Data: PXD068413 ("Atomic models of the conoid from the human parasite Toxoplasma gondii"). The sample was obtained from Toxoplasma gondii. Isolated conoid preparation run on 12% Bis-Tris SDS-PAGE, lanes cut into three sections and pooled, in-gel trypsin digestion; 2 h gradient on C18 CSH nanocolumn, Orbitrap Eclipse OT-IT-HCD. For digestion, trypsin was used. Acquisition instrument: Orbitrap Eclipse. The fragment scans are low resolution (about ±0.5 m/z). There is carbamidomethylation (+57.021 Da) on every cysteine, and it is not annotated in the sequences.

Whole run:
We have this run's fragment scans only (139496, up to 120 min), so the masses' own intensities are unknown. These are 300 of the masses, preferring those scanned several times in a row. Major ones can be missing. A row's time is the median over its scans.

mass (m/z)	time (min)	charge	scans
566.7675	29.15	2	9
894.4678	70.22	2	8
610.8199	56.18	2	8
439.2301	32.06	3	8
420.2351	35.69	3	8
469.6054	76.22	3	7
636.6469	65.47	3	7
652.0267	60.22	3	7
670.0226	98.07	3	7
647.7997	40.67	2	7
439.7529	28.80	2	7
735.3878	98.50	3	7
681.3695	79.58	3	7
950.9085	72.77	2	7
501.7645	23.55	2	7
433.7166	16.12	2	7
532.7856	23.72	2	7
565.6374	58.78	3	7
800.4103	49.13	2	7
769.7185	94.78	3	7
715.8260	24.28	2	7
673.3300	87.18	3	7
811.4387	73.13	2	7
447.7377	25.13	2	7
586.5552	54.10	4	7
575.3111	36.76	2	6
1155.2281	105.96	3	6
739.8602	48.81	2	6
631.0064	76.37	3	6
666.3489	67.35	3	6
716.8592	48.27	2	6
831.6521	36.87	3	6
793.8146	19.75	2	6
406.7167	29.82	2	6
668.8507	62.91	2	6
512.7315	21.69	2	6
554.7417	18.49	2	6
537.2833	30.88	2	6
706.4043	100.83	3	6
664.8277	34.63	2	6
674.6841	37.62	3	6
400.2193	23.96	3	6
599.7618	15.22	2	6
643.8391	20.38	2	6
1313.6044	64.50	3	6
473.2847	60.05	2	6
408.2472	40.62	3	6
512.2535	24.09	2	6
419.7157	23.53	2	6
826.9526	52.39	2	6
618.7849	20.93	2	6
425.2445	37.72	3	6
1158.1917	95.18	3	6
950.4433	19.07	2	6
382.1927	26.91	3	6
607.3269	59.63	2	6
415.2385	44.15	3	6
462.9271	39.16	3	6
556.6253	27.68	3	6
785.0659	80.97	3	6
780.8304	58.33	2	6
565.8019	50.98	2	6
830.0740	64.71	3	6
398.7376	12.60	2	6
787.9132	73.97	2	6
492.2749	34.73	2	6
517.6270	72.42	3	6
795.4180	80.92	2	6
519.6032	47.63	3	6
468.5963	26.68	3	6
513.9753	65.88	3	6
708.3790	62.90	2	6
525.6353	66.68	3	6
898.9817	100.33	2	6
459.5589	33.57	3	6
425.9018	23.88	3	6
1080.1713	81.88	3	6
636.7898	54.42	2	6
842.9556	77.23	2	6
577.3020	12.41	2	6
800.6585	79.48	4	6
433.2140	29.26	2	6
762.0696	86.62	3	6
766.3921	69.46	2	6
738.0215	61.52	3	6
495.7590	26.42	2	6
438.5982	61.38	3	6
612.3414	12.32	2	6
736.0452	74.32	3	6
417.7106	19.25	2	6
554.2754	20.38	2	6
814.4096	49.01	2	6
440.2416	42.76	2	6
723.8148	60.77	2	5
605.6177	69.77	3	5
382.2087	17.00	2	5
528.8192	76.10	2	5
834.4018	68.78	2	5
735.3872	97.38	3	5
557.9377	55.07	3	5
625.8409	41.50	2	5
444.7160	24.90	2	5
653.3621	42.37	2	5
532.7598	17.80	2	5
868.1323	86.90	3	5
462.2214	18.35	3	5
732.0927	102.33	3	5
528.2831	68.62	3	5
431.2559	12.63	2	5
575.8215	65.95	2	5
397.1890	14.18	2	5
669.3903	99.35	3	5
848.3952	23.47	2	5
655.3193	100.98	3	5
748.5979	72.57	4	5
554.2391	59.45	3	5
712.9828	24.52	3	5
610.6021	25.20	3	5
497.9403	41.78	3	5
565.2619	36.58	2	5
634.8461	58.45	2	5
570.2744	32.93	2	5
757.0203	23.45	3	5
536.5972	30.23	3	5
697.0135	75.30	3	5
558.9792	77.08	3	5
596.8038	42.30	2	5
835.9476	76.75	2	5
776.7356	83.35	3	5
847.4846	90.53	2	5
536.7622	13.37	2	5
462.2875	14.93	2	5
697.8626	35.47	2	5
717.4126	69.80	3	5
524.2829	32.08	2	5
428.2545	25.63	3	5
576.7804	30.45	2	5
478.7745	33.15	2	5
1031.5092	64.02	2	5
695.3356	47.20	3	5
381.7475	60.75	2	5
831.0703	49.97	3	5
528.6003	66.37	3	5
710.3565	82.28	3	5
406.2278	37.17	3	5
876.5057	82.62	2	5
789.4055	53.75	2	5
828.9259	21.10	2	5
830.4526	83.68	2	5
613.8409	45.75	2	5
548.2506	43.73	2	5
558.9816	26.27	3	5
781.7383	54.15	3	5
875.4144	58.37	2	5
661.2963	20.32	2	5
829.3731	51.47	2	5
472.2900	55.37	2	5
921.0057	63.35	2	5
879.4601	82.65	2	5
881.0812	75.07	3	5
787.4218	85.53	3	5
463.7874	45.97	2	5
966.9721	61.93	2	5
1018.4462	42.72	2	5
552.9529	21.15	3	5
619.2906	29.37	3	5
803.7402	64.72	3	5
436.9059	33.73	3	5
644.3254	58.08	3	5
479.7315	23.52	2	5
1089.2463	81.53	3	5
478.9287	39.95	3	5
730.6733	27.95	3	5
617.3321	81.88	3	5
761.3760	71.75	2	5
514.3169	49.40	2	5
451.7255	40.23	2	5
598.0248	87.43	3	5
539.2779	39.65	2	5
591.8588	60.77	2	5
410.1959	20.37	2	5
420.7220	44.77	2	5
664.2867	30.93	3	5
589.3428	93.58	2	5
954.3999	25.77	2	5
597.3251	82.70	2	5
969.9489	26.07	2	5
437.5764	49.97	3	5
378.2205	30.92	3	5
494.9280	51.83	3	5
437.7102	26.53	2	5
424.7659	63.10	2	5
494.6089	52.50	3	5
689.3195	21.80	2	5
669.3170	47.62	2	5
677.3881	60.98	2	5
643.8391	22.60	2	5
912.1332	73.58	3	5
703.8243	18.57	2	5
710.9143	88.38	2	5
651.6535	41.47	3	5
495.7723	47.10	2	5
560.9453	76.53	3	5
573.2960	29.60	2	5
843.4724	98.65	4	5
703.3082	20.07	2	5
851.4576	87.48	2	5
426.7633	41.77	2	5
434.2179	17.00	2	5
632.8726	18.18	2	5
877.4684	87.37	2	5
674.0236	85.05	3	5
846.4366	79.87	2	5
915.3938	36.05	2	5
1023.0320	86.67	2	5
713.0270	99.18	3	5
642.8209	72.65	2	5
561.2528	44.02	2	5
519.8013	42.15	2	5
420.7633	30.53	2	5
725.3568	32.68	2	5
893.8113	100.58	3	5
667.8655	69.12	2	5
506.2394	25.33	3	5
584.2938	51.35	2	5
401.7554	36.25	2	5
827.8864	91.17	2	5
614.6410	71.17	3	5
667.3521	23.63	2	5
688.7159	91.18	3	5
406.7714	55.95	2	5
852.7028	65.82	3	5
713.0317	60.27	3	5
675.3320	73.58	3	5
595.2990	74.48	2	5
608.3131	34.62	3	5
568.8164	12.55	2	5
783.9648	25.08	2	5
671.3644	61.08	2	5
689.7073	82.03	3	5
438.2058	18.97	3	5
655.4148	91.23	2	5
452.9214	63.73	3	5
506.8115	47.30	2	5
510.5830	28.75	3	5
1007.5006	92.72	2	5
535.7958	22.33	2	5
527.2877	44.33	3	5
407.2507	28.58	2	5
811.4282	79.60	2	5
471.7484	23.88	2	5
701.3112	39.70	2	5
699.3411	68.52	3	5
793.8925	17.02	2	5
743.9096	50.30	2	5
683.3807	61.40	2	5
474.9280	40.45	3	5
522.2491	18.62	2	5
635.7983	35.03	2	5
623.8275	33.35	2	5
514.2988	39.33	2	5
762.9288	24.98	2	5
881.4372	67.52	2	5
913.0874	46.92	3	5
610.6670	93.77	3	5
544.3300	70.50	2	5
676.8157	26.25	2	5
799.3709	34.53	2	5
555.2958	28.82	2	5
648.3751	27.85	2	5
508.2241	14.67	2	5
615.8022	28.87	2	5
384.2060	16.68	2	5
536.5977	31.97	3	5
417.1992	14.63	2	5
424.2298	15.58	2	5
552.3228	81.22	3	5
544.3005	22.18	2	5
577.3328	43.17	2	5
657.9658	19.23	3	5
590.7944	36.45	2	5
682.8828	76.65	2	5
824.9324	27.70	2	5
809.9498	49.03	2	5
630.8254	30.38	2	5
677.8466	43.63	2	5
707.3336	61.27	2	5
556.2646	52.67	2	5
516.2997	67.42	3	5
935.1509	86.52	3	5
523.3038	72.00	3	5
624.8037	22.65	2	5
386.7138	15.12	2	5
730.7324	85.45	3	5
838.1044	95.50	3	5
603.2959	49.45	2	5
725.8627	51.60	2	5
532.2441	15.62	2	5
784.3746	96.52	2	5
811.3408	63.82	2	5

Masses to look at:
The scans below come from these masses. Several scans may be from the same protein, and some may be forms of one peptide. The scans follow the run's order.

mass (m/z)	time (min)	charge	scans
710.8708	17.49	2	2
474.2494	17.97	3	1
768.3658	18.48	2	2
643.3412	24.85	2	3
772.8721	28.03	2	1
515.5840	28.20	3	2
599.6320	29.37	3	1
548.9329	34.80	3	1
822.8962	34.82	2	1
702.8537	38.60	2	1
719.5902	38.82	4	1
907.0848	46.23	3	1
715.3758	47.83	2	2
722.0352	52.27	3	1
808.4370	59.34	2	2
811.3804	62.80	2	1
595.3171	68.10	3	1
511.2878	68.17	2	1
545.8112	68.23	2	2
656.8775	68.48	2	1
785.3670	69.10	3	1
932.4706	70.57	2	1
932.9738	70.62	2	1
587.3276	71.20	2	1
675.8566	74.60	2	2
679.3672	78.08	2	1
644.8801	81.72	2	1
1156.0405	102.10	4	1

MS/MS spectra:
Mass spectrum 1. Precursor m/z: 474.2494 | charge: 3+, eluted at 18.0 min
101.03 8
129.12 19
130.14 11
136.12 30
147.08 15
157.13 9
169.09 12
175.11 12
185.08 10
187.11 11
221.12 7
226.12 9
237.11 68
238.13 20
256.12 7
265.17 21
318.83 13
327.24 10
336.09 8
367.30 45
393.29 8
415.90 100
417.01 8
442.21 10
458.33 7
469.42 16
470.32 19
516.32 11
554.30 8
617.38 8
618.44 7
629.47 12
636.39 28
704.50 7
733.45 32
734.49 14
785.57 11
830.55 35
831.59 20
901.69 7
Proposed peptide: TYASPAPPPQHVR
Estimated probability: 99%
Other candidates: n/a
Assignments:
101.03 8 ?
129.12 19 ?
130.14 11 ?
136.12 30 imm(Y)
147.08 15 ?
157.13 9 y1-H2O
169.09 12 ?
175.11 12 y1
185.08 10 ?
187.11 11 ?
221.12 7 ?
226.12 9 ?
237.11 68 a2
238.13 20 ?
256.12 7 y2-H2O
265.17 21 b2
318.83 13 y5^2+
327.24 10 ?
336.09 8 b3 or b7-H2O^2+
367.30 45 y6^2+
393.29 8 ?
415.90 100 y7^2+
417.01 8 ?
442.21 10 b9^2+
458.33 7 ?
469.42 16 ?
470.32 19 ?
516.32 11 ?
554.30 8 ?
617.38 8 ?
618.44 7 ?
629.47 12 ?
636.39 28 y5
704.50 7 ?
733.45 32 y6
734.49 14 y6 iso1
785.57 11 ?
830.55 35 y7
831.59 20 y7 iso1
901.69 7 y8

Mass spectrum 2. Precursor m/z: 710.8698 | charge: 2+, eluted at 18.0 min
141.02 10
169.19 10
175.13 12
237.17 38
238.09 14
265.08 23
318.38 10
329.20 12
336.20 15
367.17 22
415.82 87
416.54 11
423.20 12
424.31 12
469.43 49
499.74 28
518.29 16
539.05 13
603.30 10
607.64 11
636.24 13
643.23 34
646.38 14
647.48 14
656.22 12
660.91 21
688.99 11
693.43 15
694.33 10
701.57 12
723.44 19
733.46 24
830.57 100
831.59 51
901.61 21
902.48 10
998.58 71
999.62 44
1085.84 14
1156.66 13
The same neutral mass as scan 1, at another charge and at about the same time. Recurring here: scan 1's b2, y1, y5, y6, y6^2+, y7, y7^2+ and y8.
Proposed peptide: TYASPAPPPQHVR
Estimated probability: 99%
Other candidates: n/a
Assignments:
141.02 10 ?
169.19 10 ?
175.13 12 y1
237.17 38 a2
238.09 14 ?
265.08 23 b2
318.38 10 b3-H2O
329.20 12 ?
336.20 15 b3
367.17 22 y6^2+
415.82 87 y7^2+
416.54 11 ?
423.20 12 b4
424.31 12 ?
469.43 49 ?
499.74 28 y9^2+
518.29 16 ?
539.05 13 ?
603.30 10 ?
607.64 11 ?
636.24 13 y5
643.23 34 ?
646.38 14 ?
647.48 14 ?
656.22 12 ?
660.91 21 ?
688.99 11 ?
693.43 15 ?
694.33 10 ?
701.57 12 ?
723.44 19 ?
733.46 24 y6
830.57 100 y7
831.59 51 y7 iso1
901.61 21 y8
902.48 10 y8 iso1
998.58 71 y9
999.62 44 y9 iso1
1085.84 14 y10
1156.66 13 y11

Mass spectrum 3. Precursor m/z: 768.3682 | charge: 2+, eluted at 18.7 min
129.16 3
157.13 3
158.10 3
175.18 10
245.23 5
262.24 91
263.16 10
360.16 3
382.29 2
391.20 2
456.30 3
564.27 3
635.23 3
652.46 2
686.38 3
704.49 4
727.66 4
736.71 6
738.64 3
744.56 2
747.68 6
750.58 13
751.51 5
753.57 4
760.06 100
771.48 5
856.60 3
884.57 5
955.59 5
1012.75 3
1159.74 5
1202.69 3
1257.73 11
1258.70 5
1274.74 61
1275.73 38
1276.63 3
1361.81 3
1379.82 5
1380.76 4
Proposed peptide: RGGGQGGGGSLAGFDSR
Estimated probability: 99%
Other candidates: n/a
Assignments:
129.16 3 a1
157.13 3 y1-H2O
158.10 3 ?
175.18 10 y1
245.23 5 y2-NH3
262.24 91 y2
263.16 10 ?
360.16 3 ?
382.29 2 ?
391.20 2 ?
456.30 3 b5
564.27 3 y5-NH3
635.23 3 ?
652.46 2 y6
686.38 3 ?
704.49 4 ?
727.66 4 ?
736.71 6 ?
738.64 3 ?
744.56 2 ?
747.68 6 ?
750.58 13 ?
751.51 5 ?
753.57 4 b10-H2O
760.06 100 ?
771.48 5 b10
856.60 3 a11
884.57 5 b11
955.59 5 b12
1012.75 3 b13
1159.74 5 b14
1202.69 3 ?
1257.73 11 b15-NH3
1258.70 5 b15-NH3 iso1
1274.74 61 b15
1275.73 38 b15 iso1
1276.63 3 ?
1361.81 3 ?
1379.82 5 y16
1380.76 4 y16 iso1

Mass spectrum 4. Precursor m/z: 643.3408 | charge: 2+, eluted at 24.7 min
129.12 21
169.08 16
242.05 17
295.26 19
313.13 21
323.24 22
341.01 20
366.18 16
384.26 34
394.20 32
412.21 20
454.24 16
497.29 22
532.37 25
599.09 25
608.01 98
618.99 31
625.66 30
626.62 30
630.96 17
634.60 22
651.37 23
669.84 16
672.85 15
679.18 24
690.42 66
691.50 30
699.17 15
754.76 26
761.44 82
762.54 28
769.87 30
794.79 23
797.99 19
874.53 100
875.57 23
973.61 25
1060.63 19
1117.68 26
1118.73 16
Proposed peptide: APGSVIASAGAGAEK
Estimated probability: 99%
Other candidates: n/a
Assignments:
129.12 21 y1-H2O
169.08 16 b2
242.05 17 ?
295.26 19 b4-H2O
313.13 21 b4
323.24 22 ?
341.01 20 ?
366.18 16 ?
384.26 34 a5
394.20 32 b5-H2O
412.21 20 b5
454.24 16 ?
497.29 22 a6
532.37 25 y6
599.09 25 ?
608.01 98 y14^2+
618.99 31 ?
625.66 30 ?
626.62 30 ?
630.96 17 ?
634.60 22 precursor-H2O^2+
651.37 23 ?
669.84 16 ?
672.85 15 ?
679.18 24 ?
690.42 66 y8
691.50 30 y8 iso1
699.17 15 ?
754.76 26 ?
761.44 82 y9
762.54 28 y9 iso1
769.87 30 ?
794.79 23 ?
797.99 19 ?
874.53 100 y10
875.57 23 y10 iso1
973.61 25 y11
1060.63 19 y12
1117.68 26 y13
1118.73 16 y13 iso1

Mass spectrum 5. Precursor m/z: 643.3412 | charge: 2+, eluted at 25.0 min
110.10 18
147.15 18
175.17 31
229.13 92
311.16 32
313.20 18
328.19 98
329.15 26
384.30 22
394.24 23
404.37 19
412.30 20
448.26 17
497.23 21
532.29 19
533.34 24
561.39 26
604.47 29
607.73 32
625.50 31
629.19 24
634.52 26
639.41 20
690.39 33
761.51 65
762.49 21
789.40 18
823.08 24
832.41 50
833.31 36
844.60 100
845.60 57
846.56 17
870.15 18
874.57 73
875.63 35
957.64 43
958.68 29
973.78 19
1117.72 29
The same precursor as scan 4 and at about the same time. Shared peaks include that scan's b5, y6, y8, y9, y10, y11, y13 and y14^2+.
Proposed peptide: APGSVIASAGAGAEK
Estimated probability: 99%
Other candidates: n/a
Assignments:
110.10 18 ?
147.15 18 y1
175.17 31 ?
229.13 92 ?
311.16 32 ?
313.20 18 b4
328.19 98 ?
329.15 26 ?
384.30 22 a5
394.24 23 b5-H2O
404.37 19 y4
412.30 20 b5
448.26 17 ?
497.23 21 ?
532.29 19 y6
533.34 24 ?
561.39 26 ?
604.47 29 ?
607.73 32 y14^2+
625.50 31 ?
629.19 24 ?
634.52 26 precursor-H2O^2+
639.41 20 ?
690.39 33 y8
761.51 65 y9
762.49 21 y9 iso1
789.40 18 ?
823.08 24 ?
832.41 50 ?
833.31 36 ?
844.60 100 ?
845.60 57 ?
846.56 17 ?
870.15 18 ?
874.57 73 y10
875.63 35 y10 iso1
957.64 43 ?
958.68 29 ?
973.78 19 y11
1117.72 29 y13

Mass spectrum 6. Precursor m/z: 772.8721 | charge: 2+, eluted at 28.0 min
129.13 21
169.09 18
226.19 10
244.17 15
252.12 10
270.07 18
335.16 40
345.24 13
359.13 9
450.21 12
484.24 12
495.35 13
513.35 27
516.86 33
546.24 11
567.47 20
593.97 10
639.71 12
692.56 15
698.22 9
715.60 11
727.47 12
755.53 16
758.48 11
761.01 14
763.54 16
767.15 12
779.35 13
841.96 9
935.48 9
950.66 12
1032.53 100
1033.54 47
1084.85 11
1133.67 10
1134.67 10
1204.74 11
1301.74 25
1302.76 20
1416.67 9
Proposed peptide: KDPATPGVTLDDCR
Estimated probability: 99%
Other candidates: n/a
Assignments:
129.13 21 ?
169.09 18 ?
226.19 10 b2-H2O
244.17 15 b2
252.12 10 ?
270.07 18 ?
335.16 40 y2
345.24 13 ?
359.13 9 ?
450.21 12 y3
484.24 12 ?
495.35 13 b5-H2O
513.35 27 b5
516.86 33 y9^2+
546.24 11 ?
567.47 20 y10^2+
593.97 10 y11-H2O^2+
639.71 12 ?
692.56 15 ?
698.22 9 ?
715.60 11 ?
727.47 12 ?
755.53 16 ?
758.48 11 ?
761.01 14 ?
763.54 16 ?
767.15 12 ?
779.35 13 y6
841.96 9 ?
935.48 9 y8
950.66 12 ?
1032.53 100 y9
1033.54 47 y9 iso1
1084.85 11 ?
1133.67 10 y10
1134.67 10 ?
1204.74 11 y11
1301.74 25 y12
1302.76 20 y12 iso1
1416.67 9 y13

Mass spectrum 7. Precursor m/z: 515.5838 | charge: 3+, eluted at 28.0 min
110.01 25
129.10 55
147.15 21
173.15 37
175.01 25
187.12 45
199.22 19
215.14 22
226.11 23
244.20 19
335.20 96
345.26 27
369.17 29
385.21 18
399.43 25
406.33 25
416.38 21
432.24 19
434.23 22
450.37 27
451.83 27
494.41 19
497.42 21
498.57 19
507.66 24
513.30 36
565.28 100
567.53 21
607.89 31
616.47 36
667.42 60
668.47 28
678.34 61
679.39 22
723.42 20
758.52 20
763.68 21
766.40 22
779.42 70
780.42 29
Same neutral mass as scan 6, in a different charge state and at about the same time. Recurring here: that scan's b2, b5, y2, y3, y6 and y10^2+.
Proposed peptide: KDPATPGVTLDDCR
Estimated probability: 99%
Other candidates: n/a
Assignments:
110.01 25 ?
129.10 55 ?
147.15 21 ?
173.15 37 ?
175.01 25 ?
187.12 45 ?
199.22 19 ?
215.14 22 ?
226.11 23 ?
244.20 19 b2
335.20 96 y2
345.26 27 ?
369.17 29 ?
385.21 18 ?
399.43 25 ?
406.33 25 ?
416.38 21 ?
432.24 19 y3-H2O
434.23 22 b9^2+
450.37 27 y3
451.83 27 ?
494.41 19 ?
497.42 21 ?
498.57 19 ?
507.66 24 ?
513.30 36 b5
565.28 100 y4
567.53 21 y10^2+
607.89 31 ?
616.47 36 ?
667.42 60 b7
668.47 28 b7 iso1
678.34 61 y5
679.39 22 y5 iso1
723.42 20 ?
758.52 20 ?
763.68 21 ?
766.40 22 b8
779.42 70 y6
780.42 29 y6 iso1

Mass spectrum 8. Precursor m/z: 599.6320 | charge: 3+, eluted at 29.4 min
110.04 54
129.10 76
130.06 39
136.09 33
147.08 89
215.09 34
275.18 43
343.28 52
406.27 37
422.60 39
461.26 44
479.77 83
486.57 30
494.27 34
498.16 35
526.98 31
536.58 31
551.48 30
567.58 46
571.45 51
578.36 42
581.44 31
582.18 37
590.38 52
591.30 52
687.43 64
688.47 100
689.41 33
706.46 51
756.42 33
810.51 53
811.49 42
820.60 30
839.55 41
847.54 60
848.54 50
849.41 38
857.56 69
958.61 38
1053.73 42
Proposed peptide: VTAPSAQSPTSYTFSPR
Estimated probability: 55%
Other candidates: n/a
Assignments:
110.04 54 ?
129.10 76 ?
130.06 39 ?
136.09 33 imm(Y)
147.08 89 ?
215.09 34 ?
275.18 43 ?
343.28 52 ?
406.27 37 ?
422.60 39 ?
461.26 44 ?
479.77 83 y8^2+
486.57 30 ?
494.27 34 ?
498.16 35 ?
526.98 31 ?
536.58 31 ?
551.48 30 ?
567.58 46 ?
571.45 51 ?
578.36 42 ?
581.44 31 ?
582.18 37 ?
590.38 52 ?
591.30 52 ?
687.43 64 ?
688.47 100 ?
689.41 33 ?
706.46 51 ?
756.42 33 ?
810.51 53 ?
811.49 42 ?
820.60 30 ?
839.55 41 b9
847.54 60 ?
848.54 50 ?
849.41 38 ?
857.56 69 y7
958.61 38 y8
1053.73 42 ?

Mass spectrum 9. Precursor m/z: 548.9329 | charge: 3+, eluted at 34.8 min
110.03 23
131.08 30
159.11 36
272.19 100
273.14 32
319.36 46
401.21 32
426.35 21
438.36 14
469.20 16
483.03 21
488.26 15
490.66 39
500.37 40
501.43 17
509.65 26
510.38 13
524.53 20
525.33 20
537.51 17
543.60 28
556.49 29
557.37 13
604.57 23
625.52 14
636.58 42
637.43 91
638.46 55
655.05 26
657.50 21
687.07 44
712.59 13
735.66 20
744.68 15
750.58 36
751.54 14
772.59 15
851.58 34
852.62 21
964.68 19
Proposed peptide: TGNTCM[+15.9949]LTIHVEPR
Estimated probability: 99%
Other candidates: n/a
Assignments:
110.03 23 imm(H)
131.08 30 a2
159.11 36 b2
272.19 100 y2
273.14 32 ?
319.36 46 y5^2+
401.21 32 y3
426.35 21 y7^2+
438.36 14 ?
469.20 16 ?
483.03 21 y8^2+
488.26 15 ?
490.66 39 ?
500.37 40 y4
501.43 17 y4 iso1
509.65 26 ?
510.38 13 ?
524.53 20 ?
525.33 20 ?
537.51 17 ?
543.60 28 ?
556.49 29 y9^2+
557.37 13 ?
604.57 23 ?
625.52 14 ?
636.58 42 y10^2+
637.43 91 y5
638.46 55 ?
655.05 26 ?
657.50 21 ?
687.07 44 y11^2+
712.59 13 ?
735.66 20 ?
744.68 15 ?
750.58 36 y6
751.54 14 y6 iso1
772.59 15 y13^2+
851.58 34 y7
852.62 21 y7 iso1
964.68 19 y8

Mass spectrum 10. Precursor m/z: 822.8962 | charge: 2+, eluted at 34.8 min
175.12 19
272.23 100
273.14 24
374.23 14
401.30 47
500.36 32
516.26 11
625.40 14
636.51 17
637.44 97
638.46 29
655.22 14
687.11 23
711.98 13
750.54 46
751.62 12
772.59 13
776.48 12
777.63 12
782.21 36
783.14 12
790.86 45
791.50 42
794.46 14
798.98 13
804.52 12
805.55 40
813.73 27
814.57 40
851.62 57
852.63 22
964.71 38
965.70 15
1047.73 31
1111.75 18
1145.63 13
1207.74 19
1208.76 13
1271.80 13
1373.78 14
The same neutral mass as scan 9, at another charge and at about the same time. Shared peaks include that scan's y4, y5, y6, y7, y8, y10^2+, y11^2+ and y13^2+.
Proposed peptide: TGNTCM[+15.9949]LTIHVEPR
Estimated probability: 99%
Other candidates: n/a
Assignments:
175.12 19 y1
272.23 100 y2
273.14 24 ?
374.23 14 b4
401.30 47 y3
500.36 32 y4
516.26 11 b5-H2O
625.40 14 ?
636.51 17 y10^2+
637.44 97 y5
638.46 29 y5 iso1
655.22 14 ?
687.11 23 y11^2+
711.98 13 ?
750.54 46 y6
751.62 12 y6 iso1
772.59 13 y13^2+
776.48 12 b7-H2O
777.63 12 ?
782.21 36 ?
783.14 12 ?
790.86 45 ?
791.50 42 ?
794.46 14 b7
798.98 13 ?
804.52 12 ?
805.55 40 ?
813.73 27 precursor-H2O^2+
814.57 40 ?
851.62 57 y7
852.63 22 y7 iso1
964.71 38 y8
965.70 15 y8 iso1
1047.73 31 ?
1111.75 18 y9
1145.63 13 b10
1207.74 19 ?
1208.76 13 ?
1271.80 13 y10
1373.78 14 b12

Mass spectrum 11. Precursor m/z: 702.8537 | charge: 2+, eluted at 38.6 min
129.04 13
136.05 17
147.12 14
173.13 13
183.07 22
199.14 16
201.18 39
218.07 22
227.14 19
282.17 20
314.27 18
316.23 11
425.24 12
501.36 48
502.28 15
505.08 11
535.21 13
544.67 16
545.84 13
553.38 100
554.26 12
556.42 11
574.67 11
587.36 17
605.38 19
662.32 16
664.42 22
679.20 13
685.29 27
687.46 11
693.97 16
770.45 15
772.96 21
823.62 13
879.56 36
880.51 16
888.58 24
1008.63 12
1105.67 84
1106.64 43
Proposed peptide: ISVPESQYPAN[+0.9840]AK
Estimated probability: 95%
Other candidates: n/a
Assignments:
129.04 13 ?
136.05 17 imm(Y)
147.12 14 y1
173.13 13 a2
183.07 22 ?
199.14 16 ?
201.18 39 b2
218.07 22 ?
227.14 19 ?
282.17 20 b3-H2O
314.27 18 ?
316.23 11 y3-NH3
425.24 12 ?
501.36 48 y5
502.28 15 y5 iso1
505.08 11 y9^2+
535.21 13 ?
544.67 16 ?
545.84 13 ?
553.38 100 y10^2+
554.26 12 ?
556.42 11 ?
574.67 11 ?
587.36 17 ?
605.38 19 ?
662.32 16 ?
664.42 22 y6
679.20 13 ?
685.29 27 ?
687.46 11 ?
693.97 16 precursor-H2O^2+
770.45 15 ?
772.96 21 ?
823.62 13 ?
879.56 36 y8
880.51 16 y8 iso1
888.58 24 ?
1008.63 12 y9
1105.67 84 y10
1106.64 43 y10 iso1

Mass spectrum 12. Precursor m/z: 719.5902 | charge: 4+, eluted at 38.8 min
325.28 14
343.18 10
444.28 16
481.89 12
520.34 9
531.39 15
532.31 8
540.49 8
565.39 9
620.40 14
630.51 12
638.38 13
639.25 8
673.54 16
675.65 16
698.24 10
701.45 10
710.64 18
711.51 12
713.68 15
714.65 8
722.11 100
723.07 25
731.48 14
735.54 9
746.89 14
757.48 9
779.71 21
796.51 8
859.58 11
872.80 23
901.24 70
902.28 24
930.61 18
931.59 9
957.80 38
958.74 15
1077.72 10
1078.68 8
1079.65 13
Proposed peptide: YNCTVPVQLGGEDPSEGSRPGGGSGGGKR
Estimated probability: 90%
Other candidates: n/a
Assignments:
325.28 14 ?
343.18 10 y3-NH3
444.28 16 ?
481.89 12 y16^3+ or b8^2+
520.34 9 ?
531.39 15 ?
532.31 8 ?
540.49 8 ?
565.39 9 y13^2+
620.40 14 ?
630.51 12 ?
638.38 13 b5
639.25 8 ?
673.54 16 y15^2+
675.65 16 ?
698.24 10 ?
701.45 10 ?
710.64 18 ?
711.51 12 ?
713.68 15 ?
714.65 8 ?
722.11 100 y16^2+
723.07 25 ?
731.48 14 ?
735.54 9 ?
746.89 14 y24^3+
757.48 9 ?
779.71 21 y17^2+ or y25^3+
796.51 8 ?
859.58 11 ?
872.80 23 y19^2+
901.24 70 y20^2+ or b28^3+
902.28 24 ?
930.61 18 ?
931.59 9 ?
957.80 38 y21^2+
958.74 15 ?
1077.72 10 ?
1078.68 8 ?
1079.65 13 ?

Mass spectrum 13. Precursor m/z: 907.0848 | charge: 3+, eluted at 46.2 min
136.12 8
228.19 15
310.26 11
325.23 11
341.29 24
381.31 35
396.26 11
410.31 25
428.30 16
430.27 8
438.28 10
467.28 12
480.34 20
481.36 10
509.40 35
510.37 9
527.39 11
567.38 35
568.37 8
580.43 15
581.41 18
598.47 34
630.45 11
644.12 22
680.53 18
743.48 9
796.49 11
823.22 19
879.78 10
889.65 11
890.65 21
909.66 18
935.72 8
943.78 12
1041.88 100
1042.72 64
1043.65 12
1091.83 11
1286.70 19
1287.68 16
Proposed peptide: YNCTVPVQLGGEDPSEGSRPGGGSGGGK
Estimated probability: 60%
Other candidates: n/a
Assignments:
136.12 8 imm(Y)
228.19 15 ?
310.26 11 ?
325.23 11 ?
341.29 24 ?
381.31 35 ?
396.26 11 ?
410.31 25 ?
428.30 16 ?
430.27 8 ?
438.28 10 b3
467.28 12 ?
480.34 20 ?
481.36 10 ?
509.40 35 ?
510.37 9 ?
527.39 11 ?
567.38 35 ?
568.37 8 ?
580.43 15 ?
581.41 18 ?
598.47 34 ?
630.45 11 ?
644.12 22 y15^2+
680.53 18 ?
743.48 9 ?
796.49 11 ?
823.22 19 y19^2+
879.78 10 y20^2+
889.65 11 ?
890.65 21 ?
909.66 18 ?
935.72 8 ?
943.78 12 y21^2+
1041.88 100 y23^2+
1042.72 64 ?
1043.65 12 ?
1091.83 11 ?
1286.70 19 y15
1287.68 16 y15 iso1

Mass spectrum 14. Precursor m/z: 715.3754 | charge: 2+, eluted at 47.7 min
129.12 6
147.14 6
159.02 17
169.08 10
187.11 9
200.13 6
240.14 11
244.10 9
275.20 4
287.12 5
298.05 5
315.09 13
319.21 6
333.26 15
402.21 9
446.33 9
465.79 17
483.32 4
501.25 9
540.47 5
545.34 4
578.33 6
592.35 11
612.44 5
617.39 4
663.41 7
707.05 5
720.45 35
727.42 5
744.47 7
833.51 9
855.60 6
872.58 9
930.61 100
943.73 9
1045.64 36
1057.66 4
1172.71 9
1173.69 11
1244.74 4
Proposed peptide: ASVDNAQQAVIWK
Estimated probability: 99%
Other candidates: n/a
Assignments:
129.12 6 y1-H2O
147.14 6 y1
159.02 17 ?
169.08 10 ?
187.11 9 ?
200.13 6 ?
240.14 11 b3-H2O
244.10 9 ?
275.20 4 ?
287.12 5 ?
298.05 5 ?
315.09 13 ?
319.21 6 ?
333.26 15 y2
402.21 9 ?
446.33 9 y3
465.79 17 ?
483.32 4 ?
501.25 9 ?
540.47 5 ?
545.34 4 y4
578.33 6 ?
592.35 11 ?
612.44 5 ?
617.39 4 ?
663.41 7 ?
707.05 5 ?
720.45 35 ?
727.42 5 y6-NH3
744.47 7 y6
833.51 9 ?
855.60 6 y7-NH3
872.58 9 y7
930.61 100 ?
943.73 9 y8
1045.64 36 ?
1057.66 4 y9
1172.71 9 y10
1173.69 11 ?
1244.74 4 ?

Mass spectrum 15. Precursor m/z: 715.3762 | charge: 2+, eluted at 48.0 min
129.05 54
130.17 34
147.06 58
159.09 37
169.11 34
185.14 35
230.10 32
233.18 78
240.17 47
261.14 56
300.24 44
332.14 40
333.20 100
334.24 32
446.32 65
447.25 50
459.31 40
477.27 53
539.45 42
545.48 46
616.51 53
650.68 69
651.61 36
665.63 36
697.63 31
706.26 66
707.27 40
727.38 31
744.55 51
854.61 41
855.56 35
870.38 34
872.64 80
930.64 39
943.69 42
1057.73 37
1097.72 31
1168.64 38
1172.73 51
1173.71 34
The same precursor as scan 14 and at about the same time. Shared peaks include that scan's y2, y3, y4, y6, y7, y8, y9 and y10.
Proposed peptide: ASVDNAQQAVIWK
Estimated probability: 99%
Other candidates: n/a
Assignments:
129.05 54 ?
130.17 34 ?
147.06 58 ?
159.09 37 ?
169.11 34 ?
185.14 35 ?
230.10 32 ?
233.18 78 ?
240.17 47 ?
261.14 56 ?
300.24 44 ?
332.14 40 ?
333.20 100 y2
334.24 32 ?
446.32 65 y3
447.25 50 ?
459.31 40 a5
477.27 53 ?
539.45 42 ?
545.48 46 y4
616.51 53 y5
650.68 69 ?
651.61 36 ?
665.63 36 ?
697.63 31 ?
706.26 66 precursor-H2O^2+
707.27 40 ?
727.38 31 ?
744.55 51 y6
854.61 41 ?
855.56 35 ?
870.38 34 ?
872.64 80 y7
930.64 39 ?
943.69 42 y8
1057.73 37 y9
1097.72 31 b11
1168.64 38 ?
1172.73 51 y10
1173.71 34 y10 iso1

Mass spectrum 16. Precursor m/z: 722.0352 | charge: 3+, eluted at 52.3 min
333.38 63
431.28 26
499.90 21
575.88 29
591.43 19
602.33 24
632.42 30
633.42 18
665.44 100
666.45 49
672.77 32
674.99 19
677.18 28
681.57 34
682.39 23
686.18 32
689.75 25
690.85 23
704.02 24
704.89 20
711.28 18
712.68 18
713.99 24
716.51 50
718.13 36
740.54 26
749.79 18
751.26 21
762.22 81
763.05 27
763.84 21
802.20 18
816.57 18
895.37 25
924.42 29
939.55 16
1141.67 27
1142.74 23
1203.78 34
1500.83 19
Proposed peptide: FGLNDRLPIDQTEPHGAAGR
Estimated probability: 90%
Other candidates: n/a
Assignments:
333.38 63 y7^2+
431.28 26 y5
499.90 21 ?
575.88 29 ?
591.43 19 ?
602.33 24 ?
632.42 30 ?
633.42 18 ?
665.44 100 y7
666.45 49 y7 iso1
672.77 32 ?
674.99 19 y13^2+
677.18 28 b12-H2O^2+
681.57 34 ?
682.39 23 ?
686.18 32 b12^2+
689.75 25 ?
690.85 23 ?
704.02 24 ?
704.89 20 ?
711.28 18 ?
712.68 18 ?
713.99 24 ?
716.51 50 precursor-H2O^3+
718.13 36 ?
740.54 26 ?
749.79 18 ?
751.26 21 ?
762.22 81 ?
763.05 27 ?
763.84 21 ?
802.20 18 ?
816.57 18 b7
895.37 25 y9
924.42 29 y17^2+
939.55 16 ?
1141.67 27 b10
1142.74 23 b10 iso1
1203.78 34 ?
1500.83 19 ?

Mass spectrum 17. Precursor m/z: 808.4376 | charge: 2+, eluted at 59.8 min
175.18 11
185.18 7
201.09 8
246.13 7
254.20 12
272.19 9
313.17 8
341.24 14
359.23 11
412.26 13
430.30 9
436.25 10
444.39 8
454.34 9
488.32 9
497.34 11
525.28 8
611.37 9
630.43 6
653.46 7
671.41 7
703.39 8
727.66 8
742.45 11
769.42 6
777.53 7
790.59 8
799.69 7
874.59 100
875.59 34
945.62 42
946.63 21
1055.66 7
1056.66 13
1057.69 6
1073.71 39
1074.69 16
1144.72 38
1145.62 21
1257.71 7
Proposed peptide: LSASLAQAPSSDSIIR
Estimated probability: 99%
Other candidates: n/a
Assignments:
175.18 11 y1
185.18 7 ?
201.09 8 b2
246.13 7 ?
254.20 12 b3-H2O
272.19 9 b3
313.17 8 ?
341.24 14 b4-H2O
359.23 11 b4
412.26 13 ?
430.30 9 ?
436.25 10 ?
444.39 8 a5
454.34 9 b5-H2O
488.32 9 y4
497.34 11 ?
525.28 8 b6-H2O
611.37 9 ?
630.43 6 ?
653.46 7 b7-H2O
671.41 7 b7
703.39 8 ?
727.66 8 ?
742.45 11 b8
769.42 6 ?
777.53 7 y7
790.59 8 ?
799.69 7 precursor-H2O^2+
874.59 100 y8
875.59 34 y8 iso1
945.62 42 y9
946.63 21 y9 iso1
1055.66 7 y10-H2O
1056.66 13 y10-NH3
1057.69 6 y10-NH3 iso1
1073.71 39 y10
1074.69 16 y10 iso1
1144.72 38 y11
1145.62 21 y11 iso1
1257.71 7 y12

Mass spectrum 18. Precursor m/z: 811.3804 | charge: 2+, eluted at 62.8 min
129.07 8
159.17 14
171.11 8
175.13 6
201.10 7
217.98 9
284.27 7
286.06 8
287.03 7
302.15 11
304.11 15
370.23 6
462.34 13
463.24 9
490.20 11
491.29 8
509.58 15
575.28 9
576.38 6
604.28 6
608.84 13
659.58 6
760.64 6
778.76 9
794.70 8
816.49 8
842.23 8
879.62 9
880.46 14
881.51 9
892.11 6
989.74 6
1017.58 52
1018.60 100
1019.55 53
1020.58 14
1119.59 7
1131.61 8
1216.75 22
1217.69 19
Proposed peptide: GCSTPTGGEELSLWK
Estimated probability: 90%
Other candidates: n/a
Assignments:
129.07 8 y1-H2O
159.17 14 imm(W)
171.11 8 ?
175.13 6 ?
201.10 7 b2-NH3
217.98 9 b2
284.27 7 ?
286.06 8 ?
287.03 7 ?
302.15 11 ?
304.11 15 ?
370.23 6 ?
462.34 13 ?
463.24 9 ?
490.20 11 ?
491.29 8 ?
509.58 15 ?
575.28 9 ?
576.38 6 ?
604.28 6 b6
608.84 13 y11^2+
659.58 6 y12^2+
760.64 6 ?
778.76 9 ?
794.70 8 ?
816.49 8 ?
842.23 8 ?
879.62 9 ?
880.46 14 ?
881.51 9 ?
892.11 6 ?
989.74 6 ?
1017.58 52 ?
1018.60 100 y9
1019.55 53 y9 iso1
1020.58 14 ?
1119.59 7 y10
1131.61 8 ?
1216.75 22 y11
1217.69 19 y11 iso1

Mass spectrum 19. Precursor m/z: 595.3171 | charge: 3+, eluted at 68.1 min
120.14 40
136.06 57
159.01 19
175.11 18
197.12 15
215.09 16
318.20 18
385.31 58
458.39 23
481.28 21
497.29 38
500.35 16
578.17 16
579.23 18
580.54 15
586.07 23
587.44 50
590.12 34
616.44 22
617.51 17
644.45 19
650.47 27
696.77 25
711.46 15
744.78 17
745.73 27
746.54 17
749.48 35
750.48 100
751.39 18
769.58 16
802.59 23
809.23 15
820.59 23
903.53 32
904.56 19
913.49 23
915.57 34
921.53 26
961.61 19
Proposed peptide: GAVDHVAVATLYSDPLR
Estimated probability: 99%
Other candidates: n/a
Assignments:
120.14 40 ?
136.06 57 imm(Y)
159.01 19 ?
175.11 18 y1
197.12 15 ?
215.09 16 ?
318.20 18 ?
385.31 58 y3
458.39 23 ?
481.28 21 ?
497.29 38 ?
500.35 16 y4
578.17 16 ?
579.23 18 b6
580.54 15 ?
586.07 23 ?
587.44 50 y5
590.12 34 ?
616.44 22 ?
617.51 17 ?
644.45 19 ?
650.47 27 b7
696.77 25 ?
711.46 15 ?
744.78 17 ?
745.73 27 ?
746.54 17 ?
749.48 35 b8
750.48 100 y6
751.39 18 y6 iso1
769.58 16 ?
802.59 23 ?
809.23 15 ?
820.59 23 b9
903.53 32 b10-H2O
904.56 19 b10-H2O iso1
913.49 23 ?
915.57 34 ?
921.53 26 b10
961.61 19 ?

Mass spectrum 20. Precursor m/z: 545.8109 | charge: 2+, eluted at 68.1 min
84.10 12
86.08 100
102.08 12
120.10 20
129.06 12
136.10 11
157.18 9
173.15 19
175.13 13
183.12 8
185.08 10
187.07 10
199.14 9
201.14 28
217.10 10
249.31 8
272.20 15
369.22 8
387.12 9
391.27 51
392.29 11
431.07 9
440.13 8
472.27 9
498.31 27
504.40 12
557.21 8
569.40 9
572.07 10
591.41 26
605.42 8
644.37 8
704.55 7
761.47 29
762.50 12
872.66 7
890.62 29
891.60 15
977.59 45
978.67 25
Proposed peptide: ISEGISLPFK
Estimated probability: 99%
Other candidates: n/a
Assignments:
84.10 12 ?
86.08 100 ?
102.08 12 ?
120.10 20 imm(F)
129.06 12 y1-H2O
136.10 11 ?
157.18 9 ?
173.15 19 a2
175.13 13 ?
183.12 8 b2-H2O
185.08 10 ?
187.07 10 ?
199.14 9 ?
201.14 28 b2
217.10 10 ?
249.31 8 ?
272.20 15 ?
369.22 8 b4-H2O
387.12 9 b4
391.27 51 y3
392.29 11 y3 iso1
431.07 9 ?
440.13 8 ?
472.27 9 ?
498.31 27 ?
504.40 12 y4
557.21 8 ?
569.40 9 b6-H2O
572.07 10 ?
591.41 26 y5
605.42 8 ?
644.37 8 ?
704.55 7 y6
761.47 29 y7
762.50 12 y7 iso1
872.66 7 y8-H2O
890.62 29 y8
891.60 15 y8 iso1
977.59 45 y9
978.67 25 y9 iso1

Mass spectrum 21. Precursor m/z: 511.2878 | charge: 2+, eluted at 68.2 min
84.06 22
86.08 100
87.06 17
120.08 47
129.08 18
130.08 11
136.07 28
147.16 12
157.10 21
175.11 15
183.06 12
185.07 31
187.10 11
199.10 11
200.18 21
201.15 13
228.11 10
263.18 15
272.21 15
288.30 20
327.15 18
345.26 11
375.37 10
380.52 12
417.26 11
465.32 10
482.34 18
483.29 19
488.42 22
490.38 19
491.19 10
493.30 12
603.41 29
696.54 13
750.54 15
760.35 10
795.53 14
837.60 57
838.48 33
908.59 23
Proposed peptide: IASFLDLSR
Estimated probability: 99%
Other candidates: n/a
Assignments:
84.06 22 ?
86.08 100 ?
87.06 17 ?
120.08 47 imm(F)
129.08 18 ?
130.08 11 ?
136.07 28 ?
147.16 12 ?
157.10 21 y1-H2O or a2
175.11 15 y1
183.06 12 ?
185.07 31 b2
187.10 11 ?
199.10 11 ?
200.18 21 ?
201.15 13 ?
228.11 10 ?
263.18 15 ?
272.21 15 b3
288.30 20 ?
327.15 18 ?
345.26 11 ?
375.37 10 y3
380.52 12 ?
417.26 11 ?
465.32 10 ?
482.34 18 ?
483.29 19 ?
488.42 22 ?
490.38 19 y4
491.19 10 ?
493.30 12 ?
603.41 29 y5
696.54 13 ?
750.54 15 y6
760.35 10 b7
795.53 14 ?
837.60 57 y7
838.48 33 y7 iso1
908.59 23 y8

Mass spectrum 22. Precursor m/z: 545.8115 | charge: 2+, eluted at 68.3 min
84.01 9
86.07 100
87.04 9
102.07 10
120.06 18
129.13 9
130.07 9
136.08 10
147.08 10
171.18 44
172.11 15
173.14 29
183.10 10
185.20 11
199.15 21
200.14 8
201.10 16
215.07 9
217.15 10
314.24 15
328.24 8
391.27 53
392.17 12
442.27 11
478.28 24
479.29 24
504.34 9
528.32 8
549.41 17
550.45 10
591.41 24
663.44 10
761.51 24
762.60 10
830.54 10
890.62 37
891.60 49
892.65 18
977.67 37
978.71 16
Same precursor as scan 20 and at about the same time. Recurring here: scan 20's b2, y3, y4, y5, y7, y8 and y9.
Proposed peptide: ISEGISLPFK
Estimated probability: 99%
Other candidates: n/a
Assignments:
84.01 9 ?
86.07 100 ?
87.04 9 ?
102.07 10 ?
120.06 18 imm(F)
129.13 9 y1-H2O
130.07 9 ?
136.08 10 ?
147.08 10 y1
171.18 44 ?
172.11 15 ?
173.14 29 a2
183.10 10 b2-H2O
185.20 11 ?
199.15 21 ?
200.14 8 ?
201.10 16 b2
215.07 9 ?
217.15 10 ?
314.24 15 ?
328.24 8 ?
391.27 53 y3
392.17 12 y3 iso1
442.27 11 ?
478.28 24 ?
479.29 24 ?
504.34 9 y4
528.32 8 ?
549.41 17 ?
550.45 10 ?
591.41 24 y5
663.44 10 ?
761.51 24 y7
762.60 10 y7 iso1
830.54 10 ?
890.62 37 y8
891.60 49 ?
892.65 18 ?
977.67 37 y9
978.71 16 y9 iso1

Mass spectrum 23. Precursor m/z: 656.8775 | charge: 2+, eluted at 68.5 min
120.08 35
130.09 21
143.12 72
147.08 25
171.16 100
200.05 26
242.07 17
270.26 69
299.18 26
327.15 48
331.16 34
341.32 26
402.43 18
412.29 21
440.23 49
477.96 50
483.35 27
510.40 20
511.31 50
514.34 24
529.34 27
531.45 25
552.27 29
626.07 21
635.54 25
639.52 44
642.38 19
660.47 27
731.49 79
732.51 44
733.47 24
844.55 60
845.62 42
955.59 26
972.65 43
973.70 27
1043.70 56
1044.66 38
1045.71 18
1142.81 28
Proposed peptide: AVVAQIAEEALAK
Estimated probability: 99%
Other candidates: n/a
Assignments:
120.08 35 ?
130.09 21 y1-NH3
143.12 72 a2
147.08 25 y1
171.16 100 b2
200.05 26 ?
242.07 17 ?
270.26 69 b3
299.18 26 ?
327.15 48 ?
331.16 34 y3 or y6^2+
341.32 26 b4
402.43 18 y4
412.29 21 ?
440.23 49 ?
477.96 50 ?
483.35 27 ?
510.40 20 ?
511.31 50 ?
514.34 24 y5-NH3
529.34 27 ?
531.45 25 y5
552.27 29 ?
626.07 21 ?
635.54 25 b7-H2O
639.52 44 ?
642.38 19 y6-H2O
660.47 27 y6
731.49 79 y7
732.51 44 y7 iso1
733.47 24 ?
844.55 60 y8
845.62 42 ?
955.59 26 y9-NH3
972.65 43 y9
973.70 27 y9 iso1
1043.70 56 y10
1044.66 38 y10 iso1
1045.71 18 ?
1142.81 28 y11

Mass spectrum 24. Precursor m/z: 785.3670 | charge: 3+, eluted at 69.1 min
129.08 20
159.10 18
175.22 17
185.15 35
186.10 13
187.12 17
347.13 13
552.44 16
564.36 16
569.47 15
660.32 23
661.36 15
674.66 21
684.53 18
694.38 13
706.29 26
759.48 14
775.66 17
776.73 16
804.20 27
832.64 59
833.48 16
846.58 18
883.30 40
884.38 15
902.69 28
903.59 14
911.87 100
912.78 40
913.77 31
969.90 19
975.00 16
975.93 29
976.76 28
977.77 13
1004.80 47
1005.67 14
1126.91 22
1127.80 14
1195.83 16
Proposed peptide: EGCWGTGGSDEDGVVYVAALRR
Estimated probability: 90%
Other candidates: n/a
Assignments:
129.08 20 ?
159.10 18 imm(W)
175.22 17 y1
185.15 35 ?
186.10 13 ?
187.12 17 b2
347.13 13 b3
552.44 16 y10^2+
564.36 16 ?
569.47 15 ?
660.32 23 ?
661.36 15 ?
674.66 21 y12^2+
684.53 18 ?
694.38 13 ?
706.29 26 ?
759.48 14 ?
775.66 17 y14^2+
776.73 16 ?
804.20 27 y15^2+
832.64 59 y16^2+
833.48 16 ?
846.58 18 ?
883.30 40 y17^2+
884.38 15 ?
902.69 28 y18-H2O^2+
903.59 14 ?
911.87 100 y18^2+
912.78 40 ?
913.77 31 ?
969.90 19 ?
975.00 16 ?
975.93 29 ?
976.76 28 ?
977.77 13 ?
1004.80 47 y19^2+
1005.67 14 ?
1126.91 22 ?
1127.80 14 ?
1195.83 16 ?

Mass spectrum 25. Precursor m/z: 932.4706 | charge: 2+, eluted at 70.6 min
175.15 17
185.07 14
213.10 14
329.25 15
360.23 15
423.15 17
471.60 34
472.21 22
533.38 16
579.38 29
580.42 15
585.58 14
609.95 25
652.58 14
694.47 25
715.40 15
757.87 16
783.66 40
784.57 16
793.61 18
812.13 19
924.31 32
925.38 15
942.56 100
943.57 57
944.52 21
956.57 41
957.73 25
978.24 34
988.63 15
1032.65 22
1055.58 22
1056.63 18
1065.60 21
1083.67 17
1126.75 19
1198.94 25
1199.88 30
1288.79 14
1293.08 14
Proposed peptide: GLAGPGGGGNAVYVDASFVR
Estimated probability: 90%
Other candidates: n/a
Assignments:
175.15 17 y1
185.07 14 ?
213.10 14 ?
329.25 15 ?
360.23 15 ?
423.15 17 ?
471.60 34 ?
472.21 22 ?
533.38 16 ?
579.38 29 y5
580.42 15 y5 iso1
585.58 14 ?
609.95 25 ?
652.58 14 ?
694.47 25 y6
715.40 15 ?
757.87 16 ?
783.66 40 y16^2+
784.57 16 ?
793.61 18 y7
812.13 19 y17^2+
924.31 32 ?
925.38 15 ?
942.56 100 ?
943.57 57 ?
944.52 21 ?
956.57 41 y8
957.73 25 y8 iso1
978.24 34 ?
988.63 15 ?
1032.65 22 ?
1055.58 22 y9
1056.63 18 y9 iso1
1065.60 21 ?
1083.67 17 ?
1126.75 19 y10
1198.94 25 ?
1199.88 30 ?
1288.79 14 ?
1293.08 14 ?

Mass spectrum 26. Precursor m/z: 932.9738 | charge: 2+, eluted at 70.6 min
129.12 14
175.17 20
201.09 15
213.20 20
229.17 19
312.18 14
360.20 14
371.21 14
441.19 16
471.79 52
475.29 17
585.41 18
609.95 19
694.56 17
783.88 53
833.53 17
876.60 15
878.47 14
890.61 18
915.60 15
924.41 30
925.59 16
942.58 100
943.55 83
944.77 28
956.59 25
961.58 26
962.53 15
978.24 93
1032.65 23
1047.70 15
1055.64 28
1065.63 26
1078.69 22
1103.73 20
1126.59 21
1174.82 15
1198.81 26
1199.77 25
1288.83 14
Proposed peptide: GLAGPGGGGNAVYVDASFVR at M+1
Estimated probability: 85%
Other candidates: n/a
Assignments:
129.12 14 ?
175.17 20 y1
201.09 15 ?
213.20 20 ?
229.17 19 ?
312.18 14 ?
360.20 14 ?
371.21 14 ?
441.19 16 ?
471.79 52 ?
475.29 17 ?
585.41 18 ?
609.95 19 ?
694.56 17 y6
783.88 53 y16^2+
833.53 17 ?
876.60 15 ?
878.47 14 ?
890.61 18 b12-H2O
915.60 15 ?
924.41 30 ?
925.59 16 ?
942.58 100 ?
943.55 83 ?
944.77 28 ?
956.59 25 y8
961.58 26 ?
962.53 15 ?
978.24 93 ?
1032.65 23 ?
1047.70 15 ?
1055.64 28 y9
1065.63 26 ?
1078.69 22 ?
1103.73 20 ?
1126.59 21 y10
1174.82 15 ?
1198.81 26 ?
1199.77 25 ?
1288.83 14 ?

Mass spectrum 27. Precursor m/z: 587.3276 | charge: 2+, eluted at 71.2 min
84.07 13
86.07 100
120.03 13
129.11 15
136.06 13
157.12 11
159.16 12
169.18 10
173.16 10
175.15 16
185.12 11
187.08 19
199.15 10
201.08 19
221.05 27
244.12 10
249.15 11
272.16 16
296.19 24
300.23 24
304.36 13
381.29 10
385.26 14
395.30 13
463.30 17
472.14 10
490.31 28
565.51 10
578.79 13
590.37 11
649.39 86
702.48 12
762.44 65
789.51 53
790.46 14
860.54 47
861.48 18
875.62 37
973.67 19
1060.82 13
Proposed peptide: LSLASLVGEER
Estimated probability: 99%
Other candidates: n/a
Assignments:
84.07 13 ?
86.07 100 ?
120.03 13 ?
129.11 15 ?
136.06 13 ?
157.12 11 y1-H2O
159.16 12 ?
169.18 10 ?
173.16 10 a2
175.15 16 y1
185.12 11 ?
187.08 19 ?
199.15 10 ?
201.08 19 b2
221.05 27 ?
244.12 10 ?
249.15 11 ?
272.16 16 ?
296.19 24 b3-H2O
300.23 24 ?
304.36 13 y2
381.29 10 ?
385.26 14 b4
395.30 13 y7^2+
463.30 17 ?
472.14 10 ?
490.31 28 y4
565.51 10 ?
578.79 13 ?
590.37 11 ?
649.39 86 ?
702.48 12 y6
762.44 65 ?
789.51 53 y7
790.46 14 y7 iso1
860.54 47 y8
861.48 18 y8 iso1
875.62 37 ?
973.67 19 y9
1060.82 13 y10

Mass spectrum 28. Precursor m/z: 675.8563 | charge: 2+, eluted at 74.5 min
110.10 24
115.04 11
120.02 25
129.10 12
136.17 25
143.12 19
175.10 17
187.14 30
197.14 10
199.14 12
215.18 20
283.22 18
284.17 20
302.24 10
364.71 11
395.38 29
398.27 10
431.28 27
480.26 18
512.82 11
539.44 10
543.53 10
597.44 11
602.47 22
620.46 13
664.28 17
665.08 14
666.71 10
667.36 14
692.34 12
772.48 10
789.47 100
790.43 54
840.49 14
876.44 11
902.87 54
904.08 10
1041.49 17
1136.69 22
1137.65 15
Proposed peptide: TISFIPPDGTFR
Estimated probability: 99%
Other candidates: n/a
Assignments:
110.10 24 ?
115.04 11 ?
120.02 25 imm(F)
129.10 12 ?
136.17 25 ?
143.12 19 ?
175.10 17 y1
187.14 30 a2
197.14 10 b2-H2O
199.14 12 ?
215.18 20 b2
283.22 18 ?
284.17 20 b3-H2O
302.24 10 b3
364.71 11 ?
395.38 29 y7^2+
398.27 10 ?
431.28 27 b4-H2O
480.26 18 y4
512.82 11 ?
539.44 10 ?
543.53 10 ?
597.44 11 ?
602.47 22 ?
620.46 13 ?
664.28 17 ?
665.08 14 ?
666.71 10 precursor-H2O^2+
667.36 14 ?
692.34 12 y6
772.48 10 ?
789.47 100 y7
790.43 54 y7 iso1
840.49 14 ?
876.44 11 ?
902.87 54 ?
904.08 10 ?
1041.49 17 ?
1136.69 22 y10
1137.65 15 y10 iso1

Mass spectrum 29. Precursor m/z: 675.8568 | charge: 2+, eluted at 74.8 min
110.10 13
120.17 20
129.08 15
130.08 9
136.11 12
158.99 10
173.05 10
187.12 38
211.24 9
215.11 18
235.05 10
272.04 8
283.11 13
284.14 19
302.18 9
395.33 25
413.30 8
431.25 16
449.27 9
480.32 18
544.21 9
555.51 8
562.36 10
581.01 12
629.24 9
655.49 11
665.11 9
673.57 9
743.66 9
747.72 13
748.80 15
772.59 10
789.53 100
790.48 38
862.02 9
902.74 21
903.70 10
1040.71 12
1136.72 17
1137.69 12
The same precursor as scan 28 and at about the same time. Shared peaks include scan 28's b2, b3, y4, y7, y7^2+ and y10.
Proposed peptide: TISFIPPDGTFR
Estimated probability: 90%
Other candidates: n/a
Assignments:
110.10 13 ?
120.17 20 imm(F)
129.08 15 ?
130.08 9 ?
136.11 12 ?
158.99 10 ?
173.05 10 ?
187.12 38 a2
211.24 9 ?
215.11 18 b2
235.05 10 ?
272.04 8 ?
283.11 13 ?
284.14 19 b3-H2O
302.18 9 b3
395.33 25 y7^2+
413.30 8 ?
431.25 16 b4-H2O
449.27 9 b4
480.32 18 y4
544.21 9 b5-H2O
555.51 8 ?
562.36 10 b5
581.01 12 ?
629.24 9 ?
655.49 11 ?
665.11 9 ?
673.57 9 ?
743.66 9 ?
747.72 13 ?
748.80 15 ?
772.59 10 ?
789.53 100 y7
790.48 38 y7 iso1
862.02 9 ?
902.74 21 y8
903.70 10 y8 iso1
1040.71 12 ?
1136.72 17 y10
1137.69 12 y10 iso1

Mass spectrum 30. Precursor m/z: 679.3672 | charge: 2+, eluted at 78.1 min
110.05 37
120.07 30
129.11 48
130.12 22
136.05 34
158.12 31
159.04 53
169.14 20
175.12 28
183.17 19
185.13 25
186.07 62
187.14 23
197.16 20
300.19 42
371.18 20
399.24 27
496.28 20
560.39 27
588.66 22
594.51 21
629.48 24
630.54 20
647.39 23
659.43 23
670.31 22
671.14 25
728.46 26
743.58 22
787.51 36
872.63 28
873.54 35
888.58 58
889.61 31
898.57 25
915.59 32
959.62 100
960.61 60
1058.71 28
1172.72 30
Proposed peptide: NANVACVLEVLR
Estimated probability: 99%
Other candidates: n/a
Assignments:
110.05 37 ?
120.07 30 ?
129.11 48 ?
130.12 22 ?
136.05 34 ?
158.12 31 a2
159.04 53 ?
169.14 20 b2-NH3
175.12 28 y1
183.17 19 ?
185.13 25 ?
186.07 62 b2
187.14 23 ?
197.16 20 ?
300.19 42 b3
371.18 20 a4
399.24 27 b4
496.28 20 ?
560.39 27 ?
588.66 22 ?
594.51 21 ?
629.48 24 y5
630.54 20 ?
647.39 23 ?
659.43 23 ?
670.31 22 precursor-H2O^2+
671.14 25 ?
728.46 26 y6
743.58 22 ?
787.51 36 ?
872.63 28 ?
873.54 35 ?
888.58 58 y7
889.61 31 y7 iso1
898.57 25 ?
915.59 32 ?
959.62 100 y8
960.61 60 y8 iso1
1058.71 28 y9
1172.72 30 y10

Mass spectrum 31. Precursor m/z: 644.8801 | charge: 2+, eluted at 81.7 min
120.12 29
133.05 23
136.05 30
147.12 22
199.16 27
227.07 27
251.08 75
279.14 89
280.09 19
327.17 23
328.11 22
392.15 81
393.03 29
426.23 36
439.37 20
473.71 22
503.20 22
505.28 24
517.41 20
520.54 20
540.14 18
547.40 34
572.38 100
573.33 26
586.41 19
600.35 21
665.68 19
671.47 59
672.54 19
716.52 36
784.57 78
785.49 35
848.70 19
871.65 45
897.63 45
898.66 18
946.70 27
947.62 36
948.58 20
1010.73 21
Proposed peptide: DYLLLVPASAVK
Estimated probability: 99%
Other candidates: n/a
Assignments:
120.12 29 ?
133.05 23 ?
136.05 30 imm(Y)
147.12 22 y1
199.16 27 ?
227.07 27 ?
251.08 75 a2
279.14 89 b2
280.09 19 ?
327.17 23 ?
328.11 22 ?
392.15 81 b3
393.03 29 b3 iso1
426.23 36 ?
439.37 20 ?
473.71 22 ?
503.20 22 ?
505.28 24 b4
517.41 20 ?
520.54 20 ?
540.14 18 ?
547.40 34 ?
572.38 100 y6
573.33 26 y6 iso1
586.41 19 ?
600.35 21 b5-H2O
665.68 19 ?
671.47 59 y7
672.54 19 y7 iso1
716.52 36 ?
784.57 78 y8
785.49 35 y8 iso1
848.70 19 ?
871.65 45 ?
897.63 45 y9
898.66 18 y9 iso1
946.70 27 ?
947.62 36 ?
948.58 20 ?
1010.73 21 y10

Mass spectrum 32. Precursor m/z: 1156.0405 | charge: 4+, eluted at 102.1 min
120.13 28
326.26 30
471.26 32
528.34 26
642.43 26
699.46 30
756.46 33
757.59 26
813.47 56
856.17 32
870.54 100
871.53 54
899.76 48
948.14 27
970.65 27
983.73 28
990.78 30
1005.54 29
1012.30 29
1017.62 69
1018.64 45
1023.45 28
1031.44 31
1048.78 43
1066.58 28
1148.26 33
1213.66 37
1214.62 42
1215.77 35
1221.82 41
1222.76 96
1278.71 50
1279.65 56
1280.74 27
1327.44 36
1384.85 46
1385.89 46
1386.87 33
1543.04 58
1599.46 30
Proposed peptide: no reliable match

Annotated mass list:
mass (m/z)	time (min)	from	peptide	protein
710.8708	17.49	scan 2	TYASPAPPPQHVR	Adaptor complexes medium subunit family protein (A0A125YFX8)
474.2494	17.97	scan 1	TYASPAPPPQHVR	Adaptor complexes medium subunit family protein (A0A125YFX8)
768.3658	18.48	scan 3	RGGGQGGGGSLAGFDSR	SAG-related sequence SRS29C (A0A7J6K383)
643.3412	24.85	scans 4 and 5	APGSVIASAGAGAEK	Adaptor complexes medium subunit family protein (A0A125YFX8)
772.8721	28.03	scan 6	KDPATPGVTLDDCR	Adaptor complexes medium subunit family protein (A0A125YFX8)
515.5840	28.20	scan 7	KDPATPGVTLDDCR	Adaptor complexes medium subunit family protein (A0A125YFX8)
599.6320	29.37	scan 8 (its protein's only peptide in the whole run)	VTAPSAQSPTSYTFSPR (uncertain)	Uncharacterized protein (S8EWY7), if the peptide is right (rests on one peptide)
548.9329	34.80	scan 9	TGNTCM[+15.9949]LTIHVEPR	SAG-related sequence SRS29C (A0A7J6K383)
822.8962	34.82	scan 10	TGNTCM[+15.9949]LTIHVEPR	SAG-related sequence SRS29C (A0A7J6K383)
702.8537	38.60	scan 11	ISVPESQYPAN[+0.9840]AK	SAG-related sequence SRS29C (A0A7J6K383)
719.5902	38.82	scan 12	YNCTVPVQLGGEDPSEGSRPGGGSGGGKR	SAG-related sequence SRS29C (A0A7J6K383)
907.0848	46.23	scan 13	YNCTVPVQLGGEDPSEGSRPGGGSGGGK (uncertain)	SAG-related sequence SRS29C (A0A7J6K383), if the peptide is right
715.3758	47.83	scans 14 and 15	ASVDNAQQAVIWK	Adaptor complexes medium subunit family protein (A0A125YFX8)
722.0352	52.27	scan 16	FGLNDRLPIDQTEPHGAAGR	Adaptor complexes medium subunit family protein (A0A125YFX8)
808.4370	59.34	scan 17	LSASLAQAPSSDSIIR	Phosphatidate cytidylyltransferase, mitochondrial (A0A7J6JWL9)
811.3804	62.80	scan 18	GCSTPTGGEELSLWK	Adaptor complexes medium subunit family protein (A0A125YFX8)
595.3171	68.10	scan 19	GAVDHVAVATLYSDPLR	RAP domain-containing protein (A0A125YNK1)
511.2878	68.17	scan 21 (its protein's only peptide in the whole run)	IASFLDLSR	4-hydroxybenzoate polyprenyltransferase, mitochondrial (S8F431) (rests on one peptide)
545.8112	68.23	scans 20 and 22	ISEGISLPFK	Adaptor complexes medium subunit family protein (A0A125YFX8)
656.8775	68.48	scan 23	AVVAQIAEEALAK	RAP domain-containing protein (A0A125YNK1)
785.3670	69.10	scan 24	EGCWGTGGSDEDGVVYVAALRR	Adaptor complexes medium subunit family protein (A0A125YFX8)
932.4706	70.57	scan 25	GLAGPGGGGNAVYVDASFVR	Adaptor complexes medium subunit family protein (A0A125YFX8)
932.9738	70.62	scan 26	GLAGPGGGGNAVYVDASFVR at M+1	Adaptor complexes medium subunit family protein (A0A125YFX8)
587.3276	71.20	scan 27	LSLASLVGEER	FAD binding domain-containing protein (A0A125YYB3)
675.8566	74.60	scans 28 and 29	TISFIPPDGTFR	Adaptor complexes medium subunit family protein (A0A125YFX8)
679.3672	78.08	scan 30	NANVACVLEVLR	Adaptor complexes medium subunit family protein (A0A125YFX8)
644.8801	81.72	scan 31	DYLLLVPASAVK	Phosphatidate cytidylyltransferase, mitochondrial (A0A7J6JWL9)
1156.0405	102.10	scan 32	unknown	-

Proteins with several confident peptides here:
- Scans 1, 2, 4, 5, 6, 7, 14, 15, 16, 18, 20, 22, 24, 25, 26, 28, 29 and 30: 11 peptides of Adaptor complexes medium subunit family protein (TGME49_230920, A0A125YFX8). These scans cover residues 19-31, 104-137, 171-185, 197-216, 371-390, 398-411, 426-437, 443-452, 507-519 and 555-569 of its 619 residues.
- Scans 3, 9, 10, 11 and 12: 4 peptides of SAG-related sequence SRS29C (TGRH88_077470, A0A7J6K383). These scans cover residues 149-161, 173-186 and 301-345 of its 372 residues. Scan 13 may belong here too.
- Scans 17 and 31: 2 peptides of Phosphatidate cytidylyltransferase, mitochondrial (TGRH88_053650, A0A7J6JWL9). These scans cover residues 87-98 and 424-439 of its 479 residues.
- Scans 19 and 23: 2 peptides of RAP domain-containing protein (TGME49_260790, A0A125YNK1). These scans cover residues 153-165 and 214-230 of its 445 residues.